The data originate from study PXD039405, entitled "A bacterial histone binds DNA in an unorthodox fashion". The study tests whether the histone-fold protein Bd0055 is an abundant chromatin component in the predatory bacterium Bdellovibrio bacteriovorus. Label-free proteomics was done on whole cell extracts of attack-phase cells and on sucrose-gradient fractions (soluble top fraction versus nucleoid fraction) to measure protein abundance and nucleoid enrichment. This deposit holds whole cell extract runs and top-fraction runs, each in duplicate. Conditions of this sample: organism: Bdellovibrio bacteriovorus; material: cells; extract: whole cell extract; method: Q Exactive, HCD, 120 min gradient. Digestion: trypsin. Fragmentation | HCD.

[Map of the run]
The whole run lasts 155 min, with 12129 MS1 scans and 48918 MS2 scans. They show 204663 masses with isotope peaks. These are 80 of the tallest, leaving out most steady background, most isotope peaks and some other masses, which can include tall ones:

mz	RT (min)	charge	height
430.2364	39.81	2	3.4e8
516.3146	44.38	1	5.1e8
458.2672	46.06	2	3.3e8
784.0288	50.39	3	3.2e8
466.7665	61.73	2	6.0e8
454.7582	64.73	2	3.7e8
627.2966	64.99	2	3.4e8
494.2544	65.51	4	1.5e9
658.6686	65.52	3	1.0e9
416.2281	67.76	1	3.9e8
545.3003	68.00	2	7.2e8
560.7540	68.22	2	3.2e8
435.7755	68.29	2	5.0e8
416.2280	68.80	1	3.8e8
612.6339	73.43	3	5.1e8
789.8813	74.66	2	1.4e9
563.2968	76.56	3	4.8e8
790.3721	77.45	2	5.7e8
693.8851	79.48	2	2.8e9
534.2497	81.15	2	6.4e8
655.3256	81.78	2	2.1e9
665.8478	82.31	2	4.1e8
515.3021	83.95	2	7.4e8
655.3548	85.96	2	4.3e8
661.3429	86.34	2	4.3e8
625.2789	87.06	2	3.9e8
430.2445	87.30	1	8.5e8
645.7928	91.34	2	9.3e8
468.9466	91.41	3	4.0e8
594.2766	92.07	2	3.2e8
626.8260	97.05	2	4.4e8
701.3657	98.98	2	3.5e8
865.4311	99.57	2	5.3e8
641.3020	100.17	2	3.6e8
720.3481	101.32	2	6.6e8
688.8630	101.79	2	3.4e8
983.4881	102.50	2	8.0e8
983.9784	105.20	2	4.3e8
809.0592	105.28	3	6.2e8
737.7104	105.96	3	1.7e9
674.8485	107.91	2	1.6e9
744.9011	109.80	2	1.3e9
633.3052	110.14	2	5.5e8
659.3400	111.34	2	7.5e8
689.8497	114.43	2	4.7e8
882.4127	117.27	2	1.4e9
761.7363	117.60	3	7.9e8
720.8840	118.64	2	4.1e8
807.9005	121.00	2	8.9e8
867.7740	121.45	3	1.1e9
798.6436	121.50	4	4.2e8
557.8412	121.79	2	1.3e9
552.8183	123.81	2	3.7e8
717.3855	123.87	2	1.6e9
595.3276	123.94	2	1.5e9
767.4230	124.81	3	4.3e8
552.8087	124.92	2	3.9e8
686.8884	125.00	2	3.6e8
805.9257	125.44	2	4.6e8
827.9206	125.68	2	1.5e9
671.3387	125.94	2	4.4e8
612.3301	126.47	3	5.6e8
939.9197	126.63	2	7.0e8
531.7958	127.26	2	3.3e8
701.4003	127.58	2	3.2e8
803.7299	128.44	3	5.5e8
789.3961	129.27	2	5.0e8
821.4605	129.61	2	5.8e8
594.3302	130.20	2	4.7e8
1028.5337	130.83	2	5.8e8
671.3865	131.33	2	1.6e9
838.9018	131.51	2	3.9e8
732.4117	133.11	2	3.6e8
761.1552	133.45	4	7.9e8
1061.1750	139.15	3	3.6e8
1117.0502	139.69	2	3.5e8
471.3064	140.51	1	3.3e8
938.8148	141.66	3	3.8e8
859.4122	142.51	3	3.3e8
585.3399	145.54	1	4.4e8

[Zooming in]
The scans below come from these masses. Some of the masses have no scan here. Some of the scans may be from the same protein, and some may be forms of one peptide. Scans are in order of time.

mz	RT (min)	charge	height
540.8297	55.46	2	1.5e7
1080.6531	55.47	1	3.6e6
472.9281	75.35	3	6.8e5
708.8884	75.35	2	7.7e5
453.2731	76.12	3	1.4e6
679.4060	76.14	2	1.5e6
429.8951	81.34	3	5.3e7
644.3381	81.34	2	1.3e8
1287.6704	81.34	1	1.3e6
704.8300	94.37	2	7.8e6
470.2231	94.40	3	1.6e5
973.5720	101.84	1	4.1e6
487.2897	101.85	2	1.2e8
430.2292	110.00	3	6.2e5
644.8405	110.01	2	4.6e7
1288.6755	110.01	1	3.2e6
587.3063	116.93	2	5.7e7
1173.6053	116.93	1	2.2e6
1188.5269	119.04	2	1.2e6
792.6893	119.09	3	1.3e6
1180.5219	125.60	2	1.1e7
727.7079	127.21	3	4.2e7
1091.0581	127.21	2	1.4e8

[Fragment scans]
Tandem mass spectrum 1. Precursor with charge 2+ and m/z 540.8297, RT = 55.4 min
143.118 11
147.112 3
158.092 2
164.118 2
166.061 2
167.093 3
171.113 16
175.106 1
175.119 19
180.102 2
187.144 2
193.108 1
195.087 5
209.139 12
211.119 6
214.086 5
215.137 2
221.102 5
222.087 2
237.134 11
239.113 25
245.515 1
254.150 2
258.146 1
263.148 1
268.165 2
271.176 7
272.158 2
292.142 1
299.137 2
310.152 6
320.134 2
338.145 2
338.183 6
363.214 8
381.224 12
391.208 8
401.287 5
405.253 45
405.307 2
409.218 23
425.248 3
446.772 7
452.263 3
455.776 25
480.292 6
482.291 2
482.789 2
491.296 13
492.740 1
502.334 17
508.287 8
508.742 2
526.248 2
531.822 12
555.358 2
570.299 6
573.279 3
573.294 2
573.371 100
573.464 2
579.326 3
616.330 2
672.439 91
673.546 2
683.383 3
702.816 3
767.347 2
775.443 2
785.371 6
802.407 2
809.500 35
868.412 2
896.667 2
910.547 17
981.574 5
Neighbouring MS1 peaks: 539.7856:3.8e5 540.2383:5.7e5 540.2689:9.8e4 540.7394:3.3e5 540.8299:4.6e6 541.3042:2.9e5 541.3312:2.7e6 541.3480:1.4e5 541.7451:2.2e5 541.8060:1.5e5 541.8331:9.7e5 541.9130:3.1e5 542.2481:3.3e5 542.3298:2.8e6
Sequences that fit:
#1 VATHVATILR, confident, 99%
Annotated peaks: 143.118 (a2), 158.092 (y1-NH3), 171.113 (b2), 175.119 (y1), 187.144 (internal TI-CO), 209.139 (internal HV-CO), 211.119 (internal TH-CO), 215.137 (internal TI), 221.102 (internal TH-H2O), 237.134 (internal HV), 239.113 (internal TH), 254.150 (b3-H2O), 271.176 (y2-NH3), 272.158 (b3), 292.142 (internal ATH-H2O), 310.152 (internal ATH), 338.183 (internal THV), 381.224 (a4), 391.208 (b4-H2O), 401.287 (y3), 405.253 (y7²⁺), 409.218 (b4), 446.772 (y8-H2O²⁺), 455.776 (y8²⁺), 480.292 (a5), 482.291 (y9-H2O²⁺), 482.789 (y9-H2O²⁺ iso1), 491.296 (y9²⁺), 502.334 (y4), 508.287 (b5), 531.822 (p-H2O²⁺), 555.358 (y5-H2O), 573.371 (y5), 579.326 (b6), 672.439 (y6), 775.443 (b8-H2O), 809.500 (y7), 910.547 (y8), 981.574 (y9)

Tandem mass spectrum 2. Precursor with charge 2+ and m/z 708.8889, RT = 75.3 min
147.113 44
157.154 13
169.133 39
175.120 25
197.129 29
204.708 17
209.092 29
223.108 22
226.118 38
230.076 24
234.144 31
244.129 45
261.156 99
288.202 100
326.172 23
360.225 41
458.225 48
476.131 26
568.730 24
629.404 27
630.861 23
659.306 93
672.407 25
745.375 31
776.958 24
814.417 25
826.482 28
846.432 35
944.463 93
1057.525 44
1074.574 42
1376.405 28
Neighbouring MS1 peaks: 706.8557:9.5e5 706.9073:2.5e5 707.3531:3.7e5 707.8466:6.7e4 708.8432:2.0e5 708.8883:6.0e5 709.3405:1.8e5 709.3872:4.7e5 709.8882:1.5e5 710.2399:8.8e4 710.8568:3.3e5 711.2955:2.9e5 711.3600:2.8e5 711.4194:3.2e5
Sequences that fit:
#1 KDVDSSIAQIVNK, confident, 99%
Annotated peaks: 147.113 (y1), 226.118 (b2-H2O), 244.129 (b2), 261.156 (y2), 326.172 (b3-NH3), 360.225 (y3), 458.225 (b4), 672.407 (y6), 745.375 (b7), 944.463 (b9), 1074.574 (y10)

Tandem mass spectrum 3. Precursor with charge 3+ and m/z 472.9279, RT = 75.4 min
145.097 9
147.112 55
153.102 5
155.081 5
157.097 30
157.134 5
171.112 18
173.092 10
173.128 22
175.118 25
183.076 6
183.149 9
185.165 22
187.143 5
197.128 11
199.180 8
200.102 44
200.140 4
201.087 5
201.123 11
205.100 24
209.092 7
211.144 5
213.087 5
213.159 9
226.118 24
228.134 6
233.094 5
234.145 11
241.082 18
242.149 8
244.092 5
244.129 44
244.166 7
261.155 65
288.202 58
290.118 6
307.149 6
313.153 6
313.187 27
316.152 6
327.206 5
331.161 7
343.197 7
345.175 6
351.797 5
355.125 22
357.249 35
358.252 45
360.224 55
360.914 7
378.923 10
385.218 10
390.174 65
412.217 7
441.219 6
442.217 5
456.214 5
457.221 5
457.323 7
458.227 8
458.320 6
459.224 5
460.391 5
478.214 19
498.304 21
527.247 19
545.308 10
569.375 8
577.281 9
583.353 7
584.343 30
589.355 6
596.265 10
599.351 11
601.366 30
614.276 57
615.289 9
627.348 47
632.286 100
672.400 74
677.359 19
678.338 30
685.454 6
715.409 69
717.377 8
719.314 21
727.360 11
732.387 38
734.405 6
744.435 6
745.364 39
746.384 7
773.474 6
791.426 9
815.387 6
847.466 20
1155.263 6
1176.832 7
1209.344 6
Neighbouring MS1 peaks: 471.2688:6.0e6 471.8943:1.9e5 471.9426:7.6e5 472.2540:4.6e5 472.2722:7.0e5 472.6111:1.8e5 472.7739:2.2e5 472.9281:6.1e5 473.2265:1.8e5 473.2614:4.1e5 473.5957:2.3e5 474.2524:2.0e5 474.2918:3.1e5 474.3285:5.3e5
Same neutral mass as scan 2, at another charge and at about the same time. The peaks in common include scan 2's b2, b4, b7, y1, y2, y3 and y6.
Sequences that fit:
#1 KDVDSSIAQIVNK, confident, 99%
Annotated peaks: 147.112 (y1), 226.118 (b2-H2O), 244.129 (b2), 261.155 (y2), 313.187 (internal IAQ), 343.197 (b3), 360.224 (y3), 458.227 (b4), 527.247 (b5-H2O), 584.343 (y5-NH3), 601.366 (y5), 614.276 (b6-H2O), 632.286 (b6), 672.400 (y6), 717.377 (a7), 727.360 (b7-H2O), 745.364 (b7)

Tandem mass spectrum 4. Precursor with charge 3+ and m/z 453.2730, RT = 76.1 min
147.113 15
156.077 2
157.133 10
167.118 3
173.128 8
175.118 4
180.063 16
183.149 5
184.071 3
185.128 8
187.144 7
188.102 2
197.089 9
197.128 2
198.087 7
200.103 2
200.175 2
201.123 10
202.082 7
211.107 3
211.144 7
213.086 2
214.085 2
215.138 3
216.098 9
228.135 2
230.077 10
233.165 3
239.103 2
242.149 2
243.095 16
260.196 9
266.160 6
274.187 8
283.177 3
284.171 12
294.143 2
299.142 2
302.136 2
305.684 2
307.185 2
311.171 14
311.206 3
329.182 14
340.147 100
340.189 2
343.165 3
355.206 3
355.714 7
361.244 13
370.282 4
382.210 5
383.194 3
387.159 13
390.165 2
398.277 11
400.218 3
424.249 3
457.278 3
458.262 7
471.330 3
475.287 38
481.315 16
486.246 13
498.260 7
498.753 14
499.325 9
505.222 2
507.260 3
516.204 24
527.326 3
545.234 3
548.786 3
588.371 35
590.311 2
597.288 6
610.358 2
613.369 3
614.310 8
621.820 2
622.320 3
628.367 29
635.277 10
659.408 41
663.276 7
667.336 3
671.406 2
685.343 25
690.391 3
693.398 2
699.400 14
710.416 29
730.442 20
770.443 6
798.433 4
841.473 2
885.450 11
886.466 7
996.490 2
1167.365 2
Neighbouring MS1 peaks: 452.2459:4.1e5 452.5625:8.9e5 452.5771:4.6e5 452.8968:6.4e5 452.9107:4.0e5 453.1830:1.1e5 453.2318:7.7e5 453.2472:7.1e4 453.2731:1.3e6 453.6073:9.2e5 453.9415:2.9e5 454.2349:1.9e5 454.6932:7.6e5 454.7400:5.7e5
Sequences that fit:
#1 KVGLTEAAINTLK, confident, 98%
Annotated peaks: 147.113 (y1), 200.175 (a2), 211.144 (b2-NH3), 260.196 (y2), 302.136 (internal TEA), 305.684 (b6-H2O²⁺), 311.171 (internal INT-H2O), 329.182 (internal INT), 361.244 (y3), 370.282 (a4), 398.277 (b4), 400.218 (internal AINT), 457.278 (y4-H2O), 458.262 (y4-NH3), 471.330 (a5), 475.287 (y4), 481.315 (b5-H2O), 499.325 (b5), 588.371 (y5), 610.358 (b6-H2O), 628.367 (b6), 659.408 (y6), 671.406 (a7), 699.400 (b7), 730.442 (y7), 770.443 (b8), 841.473 (y8-H2O)
Likely co-fragmented peptide: NDLQSIAQMAHK (3+, m/z 452.56): 230.077 (b2), 284.171 (y2), 355.206 (y3), 486.246 (y4), 614.310 (y5), 685.343 (y6), 798.433 (y7)

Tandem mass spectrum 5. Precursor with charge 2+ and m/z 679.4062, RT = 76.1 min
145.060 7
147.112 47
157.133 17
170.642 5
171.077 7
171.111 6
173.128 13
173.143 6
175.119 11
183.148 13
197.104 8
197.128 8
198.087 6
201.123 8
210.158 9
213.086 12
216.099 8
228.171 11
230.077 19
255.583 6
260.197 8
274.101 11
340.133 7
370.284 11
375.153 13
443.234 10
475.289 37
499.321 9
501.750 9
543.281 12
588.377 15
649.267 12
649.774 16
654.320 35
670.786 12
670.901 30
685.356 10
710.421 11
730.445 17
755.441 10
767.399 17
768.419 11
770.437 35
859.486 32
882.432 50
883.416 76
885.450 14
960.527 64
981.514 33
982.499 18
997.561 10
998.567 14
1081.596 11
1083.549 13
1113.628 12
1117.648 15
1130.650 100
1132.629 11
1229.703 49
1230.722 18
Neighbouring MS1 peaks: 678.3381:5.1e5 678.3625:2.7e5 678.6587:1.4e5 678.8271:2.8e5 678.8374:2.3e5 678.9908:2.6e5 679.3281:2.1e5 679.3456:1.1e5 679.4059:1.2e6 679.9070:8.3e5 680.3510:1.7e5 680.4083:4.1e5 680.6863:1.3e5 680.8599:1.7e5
Same neutral mass as scan 4, at another charge and at about the same time. Shared peaks include scan 4's b5, b8, y1, y2, y4, y5 and y7.
Sequences that fit:
#1 KVGLTEAAINTLK, probable, 95%
Annotated peaks: 147.112 (y1), 171.111 (internal GL), 198.087 (internal NT-H2O), 210.158 (b2-H2O), 216.099 (internal NT), 228.171 (b2), 260.197 (y2), 475.289 (y4), 499.321 (b5), 588.377 (y5), 670.901 (p-NH3²⁺), 730.445 (y7), 770.437 (b8), 859.486 (y8), 960.527 (y9), 997.561 (b10), 1081.596 (b11-NH3), 1113.628 (y11-NH3), 1130.650 (y11), 1229.703 (y12)

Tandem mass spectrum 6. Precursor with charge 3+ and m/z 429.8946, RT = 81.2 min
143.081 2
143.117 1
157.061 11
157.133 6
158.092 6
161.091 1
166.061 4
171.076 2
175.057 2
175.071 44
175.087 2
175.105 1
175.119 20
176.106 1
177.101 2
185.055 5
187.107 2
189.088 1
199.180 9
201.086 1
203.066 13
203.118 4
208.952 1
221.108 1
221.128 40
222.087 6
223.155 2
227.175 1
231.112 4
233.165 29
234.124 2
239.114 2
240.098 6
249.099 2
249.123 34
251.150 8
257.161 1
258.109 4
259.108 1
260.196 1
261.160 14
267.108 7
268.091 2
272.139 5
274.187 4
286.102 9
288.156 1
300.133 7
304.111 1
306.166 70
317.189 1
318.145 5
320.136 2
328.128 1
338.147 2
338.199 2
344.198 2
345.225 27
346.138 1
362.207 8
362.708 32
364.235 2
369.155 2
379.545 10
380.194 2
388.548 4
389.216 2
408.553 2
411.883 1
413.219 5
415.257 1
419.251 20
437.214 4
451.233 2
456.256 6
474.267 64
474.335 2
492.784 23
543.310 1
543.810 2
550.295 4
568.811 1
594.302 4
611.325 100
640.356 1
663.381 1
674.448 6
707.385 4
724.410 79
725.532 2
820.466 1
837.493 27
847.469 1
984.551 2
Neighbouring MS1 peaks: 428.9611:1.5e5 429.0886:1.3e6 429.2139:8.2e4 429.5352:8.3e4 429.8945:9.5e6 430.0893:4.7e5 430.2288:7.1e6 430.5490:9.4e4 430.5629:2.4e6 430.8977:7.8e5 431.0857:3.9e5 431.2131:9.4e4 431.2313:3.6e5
Sequences that fit:
#1 DSTFIIHEAVR, confident, 99%
Annotated peaks: 158.092 (y1-NH3), 161.091 (internal ST-CO), 171.076 (internal ST-H2O), 175.071 (a2), 175.119 (y1), 185.055 (b2-H2O), 189.088 (internal ST), 199.180 (internal II-CO), 201.086 (internal EA), 203.066 (b2), 221.128 (internal TF-CO), 223.155 (internal IH-CO), 227.175 (internal II), 231.112 (internal TF-H2O), 233.165 (internal FI-CO), 239.114 (internal HE-CO), 249.099 (internal HE-H2O), 249.123 (internal TF), 251.150 (internal IH), 257.161 (y2-NH3), 261.160 (internal FI), 267.108 (internal HE), 274.187 (y2), 286.102 (b3-H2O), 304.111 (b3), 306.166 (y5²⁺), 320.136 (internal HEA-H2O), 338.147 (internal HEA), 344.198 (internal TFI-H2O), 345.225 (y3), 362.207 (internal TFI), 362.708 (y6²⁺), 364.235 (internal IIH), 380.194 (internal IHE), 419.251 (y7²⁺), 437.214 (internal HEAV), 451.233 (internal IHEA), 456.256 (y4-H2O), 474.267 (y4), 492.784 (y8²⁺), 543.310 (y9²⁺), 594.302 (y5-NH3), 611.325 (y5), 707.385 (y6-NH3), 724.410 (y6), 820.466 (y7-NH3), 837.493 (y7)

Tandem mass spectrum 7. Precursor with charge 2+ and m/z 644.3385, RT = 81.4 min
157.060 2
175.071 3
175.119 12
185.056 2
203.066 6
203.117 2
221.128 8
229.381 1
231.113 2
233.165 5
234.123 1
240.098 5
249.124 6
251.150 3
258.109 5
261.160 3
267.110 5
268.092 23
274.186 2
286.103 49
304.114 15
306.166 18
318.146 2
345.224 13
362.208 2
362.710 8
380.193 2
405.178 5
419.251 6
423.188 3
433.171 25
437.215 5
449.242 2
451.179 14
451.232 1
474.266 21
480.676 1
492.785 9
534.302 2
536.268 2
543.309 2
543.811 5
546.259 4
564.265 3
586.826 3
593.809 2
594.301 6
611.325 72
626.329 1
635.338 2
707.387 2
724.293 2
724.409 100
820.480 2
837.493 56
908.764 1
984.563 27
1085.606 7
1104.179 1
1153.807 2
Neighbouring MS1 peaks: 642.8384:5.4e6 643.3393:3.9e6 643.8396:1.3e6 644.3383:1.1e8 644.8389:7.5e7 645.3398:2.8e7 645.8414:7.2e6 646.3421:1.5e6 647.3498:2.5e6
The same neutral mass as scan 6, at another charge and at about the same time. Shared peaks include scan 6's y5, y5²⁺, y6, y6²⁺, y7, y7²⁺, y8²⁺ and y9²⁺.
Sequences that fit:
#1 DSTFIIHEAVR, confident, 99%
Annotated peaks: 175.071 (a2), 175.119 (y1), 185.056 (b2-H2O), 203.066 (b2), 221.128 (internal TF-CO), 231.113 (internal TF-H2O), 233.165 (internal FI-CO), 249.124 (internal TF), 251.150 (internal IH), 261.160 (internal FI), 267.110 (internal HE), 274.186 (y2), 286.103 (b3-H2O), 304.114 (b3), 306.166 (y5²⁺), 345.224 (y3), 362.208 (internal TFI), 362.710 (y6²⁺), 380.193 (internal IHE), 419.251 (y7²⁺), 423.188 (a4), 433.171 (b4-H2O), 437.215 (internal HEAV), 449.242 (internal STFI), 451.179 (b4), 451.232 (internal IHEA), 474.266 (y4), 492.785 (y8²⁺), 534.302 (y9-H2O²⁺), 536.268 (a5), 543.309 (y9²⁺), 546.259 (b5-H2O), 564.265 (b5), 586.826 (y10²⁺), 594.301 (y5-NH3), 611.325 (y5), 635.338 (p-H2O²⁺), 707.387 (y6-NH3), 724.409 (y6), 837.493 (y7), 984.563 (y8), 1085.606 (y9)

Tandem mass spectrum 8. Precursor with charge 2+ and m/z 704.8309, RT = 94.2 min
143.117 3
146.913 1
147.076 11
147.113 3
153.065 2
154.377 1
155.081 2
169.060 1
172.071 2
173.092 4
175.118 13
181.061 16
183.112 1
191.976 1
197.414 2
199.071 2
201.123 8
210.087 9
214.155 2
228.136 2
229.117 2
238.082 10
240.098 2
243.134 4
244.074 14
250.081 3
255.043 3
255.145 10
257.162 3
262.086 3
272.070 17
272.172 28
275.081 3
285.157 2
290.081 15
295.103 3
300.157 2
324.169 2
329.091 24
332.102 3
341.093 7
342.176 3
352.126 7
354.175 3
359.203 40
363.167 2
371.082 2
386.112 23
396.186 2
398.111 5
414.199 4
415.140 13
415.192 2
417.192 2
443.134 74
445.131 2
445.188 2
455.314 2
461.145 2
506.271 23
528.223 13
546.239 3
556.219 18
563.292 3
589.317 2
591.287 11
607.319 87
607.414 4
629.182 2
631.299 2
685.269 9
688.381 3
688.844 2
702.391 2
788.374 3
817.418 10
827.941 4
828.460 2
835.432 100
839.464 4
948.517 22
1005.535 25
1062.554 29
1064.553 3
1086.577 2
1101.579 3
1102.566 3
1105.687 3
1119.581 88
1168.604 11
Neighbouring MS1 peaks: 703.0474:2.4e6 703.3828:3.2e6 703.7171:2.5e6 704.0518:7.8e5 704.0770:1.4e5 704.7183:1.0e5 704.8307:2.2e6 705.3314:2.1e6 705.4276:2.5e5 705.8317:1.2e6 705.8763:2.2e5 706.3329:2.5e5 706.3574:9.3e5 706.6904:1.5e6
Sequences that fit:
#1 EC[Carbamidomethyl]GGGLEVTFSPR, confident, 99%
Annotated peaks: 172.071 (internal GGG), 175.118 (y1), 183.112 (internal VT-H2O), 201.123 (internal VT), 228.136 (internal GGL), 229.117 (internal EV), 243.134 (internal LE), 255.145 (y2-NH3), 262.086 (a2), 272.070 (b2-H2O), 272.172 (y2), 275.081 (internal C[Carbamidomethyl]GG), 285.157 (internal GGGL), 290.081 (b2), 300.157 (internal GLE), 329.091 (b3-H2O), 332.102 (internal C[Carbamidomethyl]GGG), 342.176 (y3-NH3), 359.203 (y3), 386.112 (b4-H2O), 443.134 (b5-H2O), 461.145 (b5), 506.271 (y4), 556.219 (b6-H2O), 607.319 (y5), 631.299 (y12-H2O²⁺), 688.381 (y6-H2O), 817.418 (y7-H2O), 835.432 (y7), 948.517 (y8), 1005.535 (y9), 1062.554 (y10), 1119.581 (y11)

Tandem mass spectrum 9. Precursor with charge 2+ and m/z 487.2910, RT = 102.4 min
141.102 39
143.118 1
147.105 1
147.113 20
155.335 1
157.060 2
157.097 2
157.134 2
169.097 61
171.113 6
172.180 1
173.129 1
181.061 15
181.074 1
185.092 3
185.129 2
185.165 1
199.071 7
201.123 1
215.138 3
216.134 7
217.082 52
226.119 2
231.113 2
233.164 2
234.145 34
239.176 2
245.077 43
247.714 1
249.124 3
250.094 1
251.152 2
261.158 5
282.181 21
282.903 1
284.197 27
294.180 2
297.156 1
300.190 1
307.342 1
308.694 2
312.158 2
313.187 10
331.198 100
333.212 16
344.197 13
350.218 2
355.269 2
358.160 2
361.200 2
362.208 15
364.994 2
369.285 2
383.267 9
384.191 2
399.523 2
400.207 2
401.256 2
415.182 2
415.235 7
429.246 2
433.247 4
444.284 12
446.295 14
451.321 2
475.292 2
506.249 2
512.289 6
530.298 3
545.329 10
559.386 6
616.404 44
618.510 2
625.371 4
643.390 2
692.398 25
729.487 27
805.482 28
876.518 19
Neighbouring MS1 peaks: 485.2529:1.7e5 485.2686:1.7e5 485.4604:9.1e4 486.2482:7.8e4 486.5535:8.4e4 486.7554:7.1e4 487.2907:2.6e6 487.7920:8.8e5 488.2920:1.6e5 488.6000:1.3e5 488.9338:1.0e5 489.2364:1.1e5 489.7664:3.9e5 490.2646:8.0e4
Sequences that fit:
#1 PALFTLPSK, confident, 99%
Annotated peaks: 141.102 (a2), 147.113 (y1), 157.097 (internal PS-CO), 157.134 (internal AL-CO), 169.097 (b2), 185.092 (internal PS), 185.129 (internal AL), 215.138 (internal TL), 216.134 (y2-H2O), 231.113 (internal FT-H2O), 233.164 (internal LF-CO), 234.145 (y2), 249.124 (internal FT), 261.158 (internal LF), 282.181 (b3), 313.187 (y3-H2O), 331.198 (y3), 344.197 (internal LFT-H2O), 362.208 (internal LFT), 401.256 (a4), 429.246 (b4), 433.247 (internal ALFT), 444.284 (y4), 475.292 (internal LFTL), 512.289 (b5-H2O), 530.298 (b5), 545.329 (y5), 625.371 (b6-H2O), 692.398 (y6), 805.482 (y7), 876.518 (y8)

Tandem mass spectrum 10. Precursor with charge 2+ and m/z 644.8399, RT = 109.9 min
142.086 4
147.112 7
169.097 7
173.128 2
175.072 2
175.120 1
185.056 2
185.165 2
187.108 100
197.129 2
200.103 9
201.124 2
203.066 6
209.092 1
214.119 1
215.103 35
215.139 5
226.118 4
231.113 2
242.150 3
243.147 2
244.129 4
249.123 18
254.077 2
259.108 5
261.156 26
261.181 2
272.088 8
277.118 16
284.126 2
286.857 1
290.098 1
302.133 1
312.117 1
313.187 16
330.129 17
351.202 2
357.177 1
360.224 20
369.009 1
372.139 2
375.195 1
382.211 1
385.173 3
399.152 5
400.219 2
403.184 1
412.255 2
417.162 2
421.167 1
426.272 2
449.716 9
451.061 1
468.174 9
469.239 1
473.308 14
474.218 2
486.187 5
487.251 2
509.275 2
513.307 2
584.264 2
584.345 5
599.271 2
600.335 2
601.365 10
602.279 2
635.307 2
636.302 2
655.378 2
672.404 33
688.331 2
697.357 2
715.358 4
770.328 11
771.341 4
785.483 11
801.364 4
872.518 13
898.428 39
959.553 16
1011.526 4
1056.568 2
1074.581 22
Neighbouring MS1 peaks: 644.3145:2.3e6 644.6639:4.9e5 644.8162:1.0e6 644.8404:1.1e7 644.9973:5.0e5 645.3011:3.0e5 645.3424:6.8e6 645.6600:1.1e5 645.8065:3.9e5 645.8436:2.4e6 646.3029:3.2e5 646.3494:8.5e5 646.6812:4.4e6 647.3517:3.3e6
Against scan 3, this peptide measures about 128.10 Da lighter. Shared peaks include that scan's y1, y2, y3, y5 and y6. Moved by the same mass: scan 3's b3 to 215.103 (b2 here), b4 to 330.129 (b3 here).
Sequences that fit:
#1 DVDSSIAQIVNK, confident, 99%
Annotated peaks: 147.112 (y1), 173.128 (internal SI-CO), 175.072 (internal SS), 185.056 (internal DS-H2O), 187.108 (a2), 200.103 (internal AQ), 201.124 (internal SI), 203.066 (internal DS), 214.119 (internal VN), 215.103 (b2), 242.150 (internal QI), 243.147 (y2-H2O), 244.129 (y2-NH3), 261.156 (y2), 272.088 (internal DSS-H2O), 290.098 (internal DSS), 302.133 (a3), 312.117 (b3-H2O), 313.187 (internal IAQ), 330.129 (b3), 360.224 (y3), 399.152 (b4-H2O), 400.219 (internal SIAQ), 403.184 (internal DSSI), 412.255 (internal AQIV), 417.162 (b4), 426.272 (internal IAQI), 473.308 (y4), 486.187 (b5-H2O), 584.345 (y5-NH3), 599.271 (b6-H2O), 601.365 (y5), 655.378 (y6-NH3), 672.404 (y6), 785.483 (y7), 872.518 (y8), 959.553 (y9), 1056.568 (y10-H2O), 1074.581 (y10)

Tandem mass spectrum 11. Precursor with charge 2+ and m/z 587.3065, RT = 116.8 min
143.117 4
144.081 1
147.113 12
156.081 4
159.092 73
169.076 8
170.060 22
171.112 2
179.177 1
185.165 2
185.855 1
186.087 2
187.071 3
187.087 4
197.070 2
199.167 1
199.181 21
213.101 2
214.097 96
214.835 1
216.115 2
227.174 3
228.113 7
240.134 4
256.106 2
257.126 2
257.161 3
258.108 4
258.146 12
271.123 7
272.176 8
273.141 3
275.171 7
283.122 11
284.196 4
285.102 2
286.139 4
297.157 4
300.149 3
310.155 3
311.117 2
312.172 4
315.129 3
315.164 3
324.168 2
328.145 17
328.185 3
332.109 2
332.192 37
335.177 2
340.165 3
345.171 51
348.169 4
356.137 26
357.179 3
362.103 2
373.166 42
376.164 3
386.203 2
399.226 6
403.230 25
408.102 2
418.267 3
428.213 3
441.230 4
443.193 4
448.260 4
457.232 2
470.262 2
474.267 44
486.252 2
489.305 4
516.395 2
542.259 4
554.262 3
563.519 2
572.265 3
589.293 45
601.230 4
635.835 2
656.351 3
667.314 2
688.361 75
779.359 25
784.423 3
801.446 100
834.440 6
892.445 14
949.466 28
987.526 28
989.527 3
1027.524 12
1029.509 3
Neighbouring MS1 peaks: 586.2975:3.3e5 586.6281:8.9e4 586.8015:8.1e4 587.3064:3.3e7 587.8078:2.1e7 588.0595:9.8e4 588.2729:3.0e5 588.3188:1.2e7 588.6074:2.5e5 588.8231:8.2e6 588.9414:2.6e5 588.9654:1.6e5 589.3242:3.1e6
Sequences that fit:
#1 WWIVDAAGQK, confident, 99%
Annotated peaks: 147.113 (y1), 159.092 (imm W), 186.087 (internal GQ), 187.071 (internal DA), 257.126 (internal AGQ), 257.161 (y2-H2O), 258.108 (internal DAA), 258.146 (y2-NH3), 275.171 (y2), 286.139 (internal VDA), 315.129 (internal DAAG), 315.164 (y3-NH3), 328.185 (internal IVD), 332.192 (y3), 345.171 (a2), 357.179 (internal VDAA), 373.166 (b2), 386.203 (y4-NH3), 399.226 (internal IVDA), 403.230 (y4), 474.267 (y5), 486.252 (b3), 572.265 (y6-NH3), 589.293 (y6), 688.361 (y7), 784.423 (y8-NH3), 801.446 (y8), 987.526 (y9)

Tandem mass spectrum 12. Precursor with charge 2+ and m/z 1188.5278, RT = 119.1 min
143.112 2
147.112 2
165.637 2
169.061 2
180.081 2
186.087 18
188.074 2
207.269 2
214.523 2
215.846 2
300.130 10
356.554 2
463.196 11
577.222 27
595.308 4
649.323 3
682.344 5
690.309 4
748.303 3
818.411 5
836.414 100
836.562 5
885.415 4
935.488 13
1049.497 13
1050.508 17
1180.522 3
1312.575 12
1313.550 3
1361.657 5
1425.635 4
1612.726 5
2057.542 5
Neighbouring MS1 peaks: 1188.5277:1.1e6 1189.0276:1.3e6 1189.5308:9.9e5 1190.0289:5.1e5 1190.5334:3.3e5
Sequences that fit:
#1 NANYSNTWIDM[Oxidation]DVPGSGYDLK, confident, 99%
Annotated peaks: 147.112 (y1), 169.061 (b2-NH3), 186.087 (b2), 300.130 (b3), 463.196 (b4), 577.222 (internal PGSGYD), 595.308 (y5), 682.344 (y6), 818.411 (y8-H2O), 836.414 (y8), 935.488 (y9), 1050.508 (y10), 1180.522 (y11-NH3), 1312.575 (y12), 1361.657 (y13-CH4SO)

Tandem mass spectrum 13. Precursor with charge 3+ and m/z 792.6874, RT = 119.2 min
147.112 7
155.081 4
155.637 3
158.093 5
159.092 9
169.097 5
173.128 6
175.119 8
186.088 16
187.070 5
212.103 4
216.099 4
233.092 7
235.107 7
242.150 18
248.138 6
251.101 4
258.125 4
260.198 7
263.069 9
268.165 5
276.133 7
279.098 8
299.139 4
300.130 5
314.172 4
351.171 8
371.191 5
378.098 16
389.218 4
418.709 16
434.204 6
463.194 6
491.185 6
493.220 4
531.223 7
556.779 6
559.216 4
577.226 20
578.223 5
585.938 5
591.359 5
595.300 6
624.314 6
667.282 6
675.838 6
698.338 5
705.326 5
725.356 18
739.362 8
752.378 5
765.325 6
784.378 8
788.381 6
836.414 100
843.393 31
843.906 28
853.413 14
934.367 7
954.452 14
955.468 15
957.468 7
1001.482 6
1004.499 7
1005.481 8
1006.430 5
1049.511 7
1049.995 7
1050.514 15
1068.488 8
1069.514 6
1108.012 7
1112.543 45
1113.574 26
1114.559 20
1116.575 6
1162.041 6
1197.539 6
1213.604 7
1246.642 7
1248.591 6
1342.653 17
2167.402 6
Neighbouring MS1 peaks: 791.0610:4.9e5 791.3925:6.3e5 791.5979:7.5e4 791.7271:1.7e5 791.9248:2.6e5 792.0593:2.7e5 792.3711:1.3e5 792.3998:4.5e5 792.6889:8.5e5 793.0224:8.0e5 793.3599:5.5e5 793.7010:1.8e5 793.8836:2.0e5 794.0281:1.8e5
Same neutral mass as scan 12, in a different charge state and at about the same time. Recurring here: scan 12's b2, b3, b4, y1, y5, y8 and y10.
Sequences that fit:
#1 NANYSNTWIDM[Oxidation]DVPGSGYDLK, confident, 99%
Annotated peaks: 147.112 (y1), 158.093 (a2), 159.092 (imm W), 186.088 (b2), 260.198 (y2), 300.130 (b3), 378.098 (internal DM[Oxidation]D), 418.709 (y8²⁺), 463.194 (b4), 577.226 (internal PGSGYD), 595.300 (y5), 739.362 (y7), 765.325 (b7), 836.414 (y8), 934.367 (b8-NH3), 1050.514 (y10), 1197.539 (y11)

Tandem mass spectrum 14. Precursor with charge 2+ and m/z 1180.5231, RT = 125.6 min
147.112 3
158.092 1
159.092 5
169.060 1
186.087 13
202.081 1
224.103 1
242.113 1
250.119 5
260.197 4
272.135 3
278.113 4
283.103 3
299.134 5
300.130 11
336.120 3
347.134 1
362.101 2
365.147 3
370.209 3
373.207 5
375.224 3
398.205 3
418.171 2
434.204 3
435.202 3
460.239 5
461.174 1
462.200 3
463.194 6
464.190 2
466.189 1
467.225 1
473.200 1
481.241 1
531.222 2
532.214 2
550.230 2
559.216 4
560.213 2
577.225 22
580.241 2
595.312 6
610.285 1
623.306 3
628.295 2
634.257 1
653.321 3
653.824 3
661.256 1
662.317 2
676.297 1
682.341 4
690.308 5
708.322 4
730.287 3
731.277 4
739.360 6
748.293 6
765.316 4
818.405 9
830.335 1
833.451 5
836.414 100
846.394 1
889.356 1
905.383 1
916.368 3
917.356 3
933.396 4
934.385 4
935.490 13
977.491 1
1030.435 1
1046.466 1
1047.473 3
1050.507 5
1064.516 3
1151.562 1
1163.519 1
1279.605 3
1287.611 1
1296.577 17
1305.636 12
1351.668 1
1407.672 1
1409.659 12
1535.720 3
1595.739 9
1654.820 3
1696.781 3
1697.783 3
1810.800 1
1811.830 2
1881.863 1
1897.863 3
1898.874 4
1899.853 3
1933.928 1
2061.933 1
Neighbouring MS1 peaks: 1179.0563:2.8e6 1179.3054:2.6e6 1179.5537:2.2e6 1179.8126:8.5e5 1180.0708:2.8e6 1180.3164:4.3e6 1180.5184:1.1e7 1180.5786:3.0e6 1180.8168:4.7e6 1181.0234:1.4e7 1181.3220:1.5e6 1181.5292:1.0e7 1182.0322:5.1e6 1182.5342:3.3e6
Against scan 13, this peptide measures about 16.01 Da lighter. The peaks in common include scan 13's b4, b7, y1, y2, y5, y7, y8 and y10.
Sequences that fit:
#1 NANYSNTWIDMDVPGSGYDLK, probable, 90%
Annotated peaks: 147.112 (y1), 158.092 (a2), 159.092 (imm W), 169.060 (b2-NH3), 186.087 (b2), 202.081 (internal SN), 224.103 (internal PGS-H2O), 242.113 (internal PGS), 250.119 (internal NY-CO), 260.197 (y2), 272.135 (a3), 278.113 (internal NY), 283.103 (b3-NH3), 299.134 (internal PGSG), 300.130 (b3), 336.120 (internal GYD), 347.134 (internal NYS-H2O), 362.101 (internal DMD), 365.147 (internal NYS), 375.224 (y3), 462.200 (internal PGSGY), 463.194 (b4), 466.189 (internal YSNT), 532.214 (b5-H2O), 550.230 (b5), 577.225 (internal PGSGYD), 595.312 (y5), 682.341 (y6), 739.360 (y7), 748.293 (b7-NH3), 765.316 (b7), 818.405 (y8-H2O), 836.414 (y8), 935.490 (y9), 1046.466 (b9-H2O), 1050.507 (y10), 1296.577 (y12), 1409.659 (y13), 1595.739 (y14), 1696.781 (y15), 1697.783 (y15 iso1), 1897.863 (y17), 1898.874 (y17 iso1)

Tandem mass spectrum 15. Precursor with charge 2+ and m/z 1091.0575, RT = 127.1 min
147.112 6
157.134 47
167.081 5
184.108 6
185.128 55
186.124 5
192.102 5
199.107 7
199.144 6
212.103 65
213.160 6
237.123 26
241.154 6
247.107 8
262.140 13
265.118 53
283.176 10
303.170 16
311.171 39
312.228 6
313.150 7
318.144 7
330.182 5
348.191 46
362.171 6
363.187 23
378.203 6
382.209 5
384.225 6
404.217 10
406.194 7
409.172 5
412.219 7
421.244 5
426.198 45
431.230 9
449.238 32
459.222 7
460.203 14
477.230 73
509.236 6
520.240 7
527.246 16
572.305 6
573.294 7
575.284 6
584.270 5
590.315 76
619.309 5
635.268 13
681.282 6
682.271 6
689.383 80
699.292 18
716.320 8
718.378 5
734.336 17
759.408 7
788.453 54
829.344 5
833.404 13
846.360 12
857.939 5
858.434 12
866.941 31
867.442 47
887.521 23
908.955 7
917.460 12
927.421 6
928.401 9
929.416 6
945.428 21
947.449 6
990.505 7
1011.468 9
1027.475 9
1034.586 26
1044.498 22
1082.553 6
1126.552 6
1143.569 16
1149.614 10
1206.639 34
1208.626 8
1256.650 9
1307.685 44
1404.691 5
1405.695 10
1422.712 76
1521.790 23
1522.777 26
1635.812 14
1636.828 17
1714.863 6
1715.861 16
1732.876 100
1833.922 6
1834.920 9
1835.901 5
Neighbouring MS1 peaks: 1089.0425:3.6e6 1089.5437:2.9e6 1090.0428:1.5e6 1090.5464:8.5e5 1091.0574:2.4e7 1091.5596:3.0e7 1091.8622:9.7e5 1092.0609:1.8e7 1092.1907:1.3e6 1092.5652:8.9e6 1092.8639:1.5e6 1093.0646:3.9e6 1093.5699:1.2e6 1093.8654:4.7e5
Sequences that fit:
#1 AIYTPNVDTGDFVVVINTDK, confident, 99%
Annotated peaks: 147.112 (y1), 157.134 (a2), 184.108 (internal PN-CO), 185.128 (b2), 199.107 (internal TP), 199.144 (internal VV), 212.103 (internal PN), 213.160 (internal VI), 237.123 (internal YT-CO), 247.107 (internal YT-H2O), 262.140 (y2), 265.118 (internal YT), 311.171 (internal PNV), 312.228 (internal VVI), 313.150 (internal TPN), 330.182 (b3-H2O), 348.191 (b3), 362.171 (internal YTP), 363.187 (y3), 378.203 (internal IYT), 412.219 (internal TPNV), 421.244 (a4), 426.198 (internal PNVD), 431.230 (b4-H2O), 449.238 (b4), 459.222 (y4-H2O), 460.203 (y4-NH3), 477.230 (y4), 527.246 (internal PNVDT), 572.305 (y5-H2O), 584.270 (internal PNVDTG), 590.315 (y5), 689.383 (y6), 759.408 (b7), 788.453 (y7), 857.939 (y16-H2O²⁺), 858.434 (y16-NH3²⁺), 866.941 (y16²⁺), 867.442 (y16²⁺ iso1), 887.521 (y8), 908.955 (y17-NH3²⁺), 917.460 (y17²⁺), 1034.586 (y9), 1082.553 (p-NH3²⁺), 1149.614 (y10), 1206.639 (y11), 1307.685 (y12), 1404.691 (y13-H2O), 1405.695 (y13-NH3), 1422.712 (y13), 1521.790 (y14), 1635.812 (y15), 1636.828 (y15 iso1), 1714.863 (y16-H2O), 1715.861 (y16-NH3), 1732.876 (y16), 1833.922 (y17), 1834.920 (y17 iso1)

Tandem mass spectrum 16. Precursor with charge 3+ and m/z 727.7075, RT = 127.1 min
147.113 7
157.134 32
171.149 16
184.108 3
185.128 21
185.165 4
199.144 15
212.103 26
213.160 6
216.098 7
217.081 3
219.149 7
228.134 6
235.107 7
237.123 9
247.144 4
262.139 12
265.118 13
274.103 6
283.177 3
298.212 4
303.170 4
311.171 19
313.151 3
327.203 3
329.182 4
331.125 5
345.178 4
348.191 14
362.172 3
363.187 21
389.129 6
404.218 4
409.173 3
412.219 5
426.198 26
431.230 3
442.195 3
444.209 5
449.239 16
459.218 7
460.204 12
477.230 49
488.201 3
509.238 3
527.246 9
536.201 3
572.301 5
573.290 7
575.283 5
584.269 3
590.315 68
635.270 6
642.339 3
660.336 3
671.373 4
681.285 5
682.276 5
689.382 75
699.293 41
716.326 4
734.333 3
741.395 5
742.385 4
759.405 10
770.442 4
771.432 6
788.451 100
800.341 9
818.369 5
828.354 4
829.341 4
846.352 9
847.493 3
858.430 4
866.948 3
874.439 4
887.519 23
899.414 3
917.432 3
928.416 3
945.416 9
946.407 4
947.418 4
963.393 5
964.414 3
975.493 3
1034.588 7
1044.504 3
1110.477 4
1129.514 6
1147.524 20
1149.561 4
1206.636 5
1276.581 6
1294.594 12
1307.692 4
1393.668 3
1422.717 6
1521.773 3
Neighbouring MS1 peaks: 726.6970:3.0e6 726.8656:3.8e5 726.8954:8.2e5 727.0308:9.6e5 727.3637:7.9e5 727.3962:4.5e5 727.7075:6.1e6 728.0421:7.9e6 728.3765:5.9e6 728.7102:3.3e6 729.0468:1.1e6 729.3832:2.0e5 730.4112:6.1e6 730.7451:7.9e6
The same neutral mass as scan 15, at another charge and at about the same time. Shared peaks include that scan's y7, y8, y9, y11, y12, y13, y14 and y16²⁺.
Sequences that fit:
#1 AIYTPNVDTGDFVVVINTDK, confident, 99%
Annotated peaks: 147.113 (y1), 157.134 (a2), 171.149 (internal VV-CO), 184.108 (internal PN-CO), 185.128 (b2), 185.165 (internal VI-CO), 199.144 (internal VV), 212.103 (internal PN), 213.160 (internal VI), 216.098 (internal NT), 217.081 (internal DT), 219.149 (internal FV-CO), 228.134 (internal IN), 237.123 (internal YT-CO), 247.144 (internal FV), 262.139 (y2), 265.118 (internal YT), 274.103 (internal DTG), 298.212 (internal VVV), 311.171 (internal PNV), 313.151 (internal TPN), 327.203 (internal VIN), 329.182 (internal INT), 331.125 (internal NTD), 345.178 (y3-H2O), 348.191 (b3), 362.172 (internal YTP), 363.187 (y3), 389.129 (internal DTGD), 412.219 (internal TPNV), 426.198 (internal PNVD), 431.230 (b4-H2O), 444.209 (internal INTD), 449.239 (b4), 459.218 (y4-H2O), 460.204 (y4-NH3), 477.230 (y4), 527.246 (internal PNVDT), 572.301 (y5-H2O), 573.290 (y5-NH3), 584.269 (internal PNVDTG), 590.315 (y5), 660.336 (b6), 671.373 (y6-H2O), 689.382 (y6), 741.395 (b7-H2O), 759.405 (b7), 770.442 (y7-H2O), 771.432 (y7-NH3), 788.451 (y7), 858.430 (y16-NH3²⁺), 866.948 (y16²⁺), 887.519 (y8), 1034.588 (y9), 1129.514 (b11-H2O), 1147.524 (b11), 1206.636 (y11), 1276.581 (b12-H2O), 1294.594 (b12), 1307.692 (y12), 1393.668 (b13), 1422.717 (y13), 1521.773 (y14)

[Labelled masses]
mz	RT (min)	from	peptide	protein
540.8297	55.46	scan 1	VATHVATILR	rplM
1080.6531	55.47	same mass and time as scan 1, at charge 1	VATHVATILR	rplM
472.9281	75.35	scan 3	KDVDSSIAQIVNK	Similar to cell wall-associated protein wapA (Q6MRH5)
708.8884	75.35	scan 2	KDVDSSIAQIVNK	Similar to cell wall-associated protein wapA (Q6MRH5)
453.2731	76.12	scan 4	KVGLTEAAINTLK	Similar to cell wall-associated protein wapA (Q6MRH5)
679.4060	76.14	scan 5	KVGLTEAAINTLK	Similar to cell wall-associated protein wapA (Q6MRH5)
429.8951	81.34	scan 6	DSTFIIHEAVR	rplM
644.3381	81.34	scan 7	DSTFIIHEAVR	rplM
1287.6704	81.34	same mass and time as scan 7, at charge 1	DSTFIIHEAVR	rplM
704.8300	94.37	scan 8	EC[Carbamidomethyl]GGGLEVTFSPR	Similar to cell wall-associated protein wapA (Q6MRH5)
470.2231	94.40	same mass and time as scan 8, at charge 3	EC[Carbamidomethyl]GGGLEVTFSPR	Similar to cell wall-associated protein wapA (Q6MRH5)
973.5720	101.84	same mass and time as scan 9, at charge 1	PALFTLPSK	rplM
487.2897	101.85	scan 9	PALFTLPSK	rplM
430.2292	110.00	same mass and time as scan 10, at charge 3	DVDSSIAQIVNK	Similar to cell wall-associated protein wapA (Q6MRH5)
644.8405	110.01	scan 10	DVDSSIAQIVNK	Similar to cell wall-associated protein wapA (Q6MRH5)
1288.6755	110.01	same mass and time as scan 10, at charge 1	DVDSSIAQIVNK	Similar to cell wall-associated protein wapA (Q6MRH5)
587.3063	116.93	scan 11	WWIVDAAGQK	rplM
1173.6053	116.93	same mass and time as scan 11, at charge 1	WWIVDAAGQK	rplM
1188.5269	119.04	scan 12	NANYSNTWIDM[Oxidation]DVPGSGYDLK	Similar to cell wall-associated protein wapA (Q6MRH5)
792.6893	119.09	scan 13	NANYSNTWIDM[Oxidation]DVPGSGYDLK	Similar to cell wall-associated protein wapA (Q6MRH5)
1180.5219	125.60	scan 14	NANYSNTWIDMDVPGSGYDLK	Similar to cell wall-associated protein wapA (Q6MRH5)
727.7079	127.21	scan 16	AIYTPNVDTGDFVVVINTDK	rplM
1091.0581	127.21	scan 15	AIYTPNVDTGDFVVVINTDK	rplM

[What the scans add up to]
- Scans 1, 6, 7, 9, 11, 15 and 16: 5 peptides of Large ribosomal subunit protein uL13 (rplM, Q6MQH5). These scans cover residues 15-24, 28-37, 42-61, 96-106 and 137-145 of its 146 residues.
- Scans 2, 3, 4, 5, 8, 10, 12, 13 and 14: 5 peptides of Similar to cell wall-associated protein wapA (Bd0109, Q6MRH5). These scans cover residues 24-44, 83-95, 100-112 and 118-130 of its 550 residues.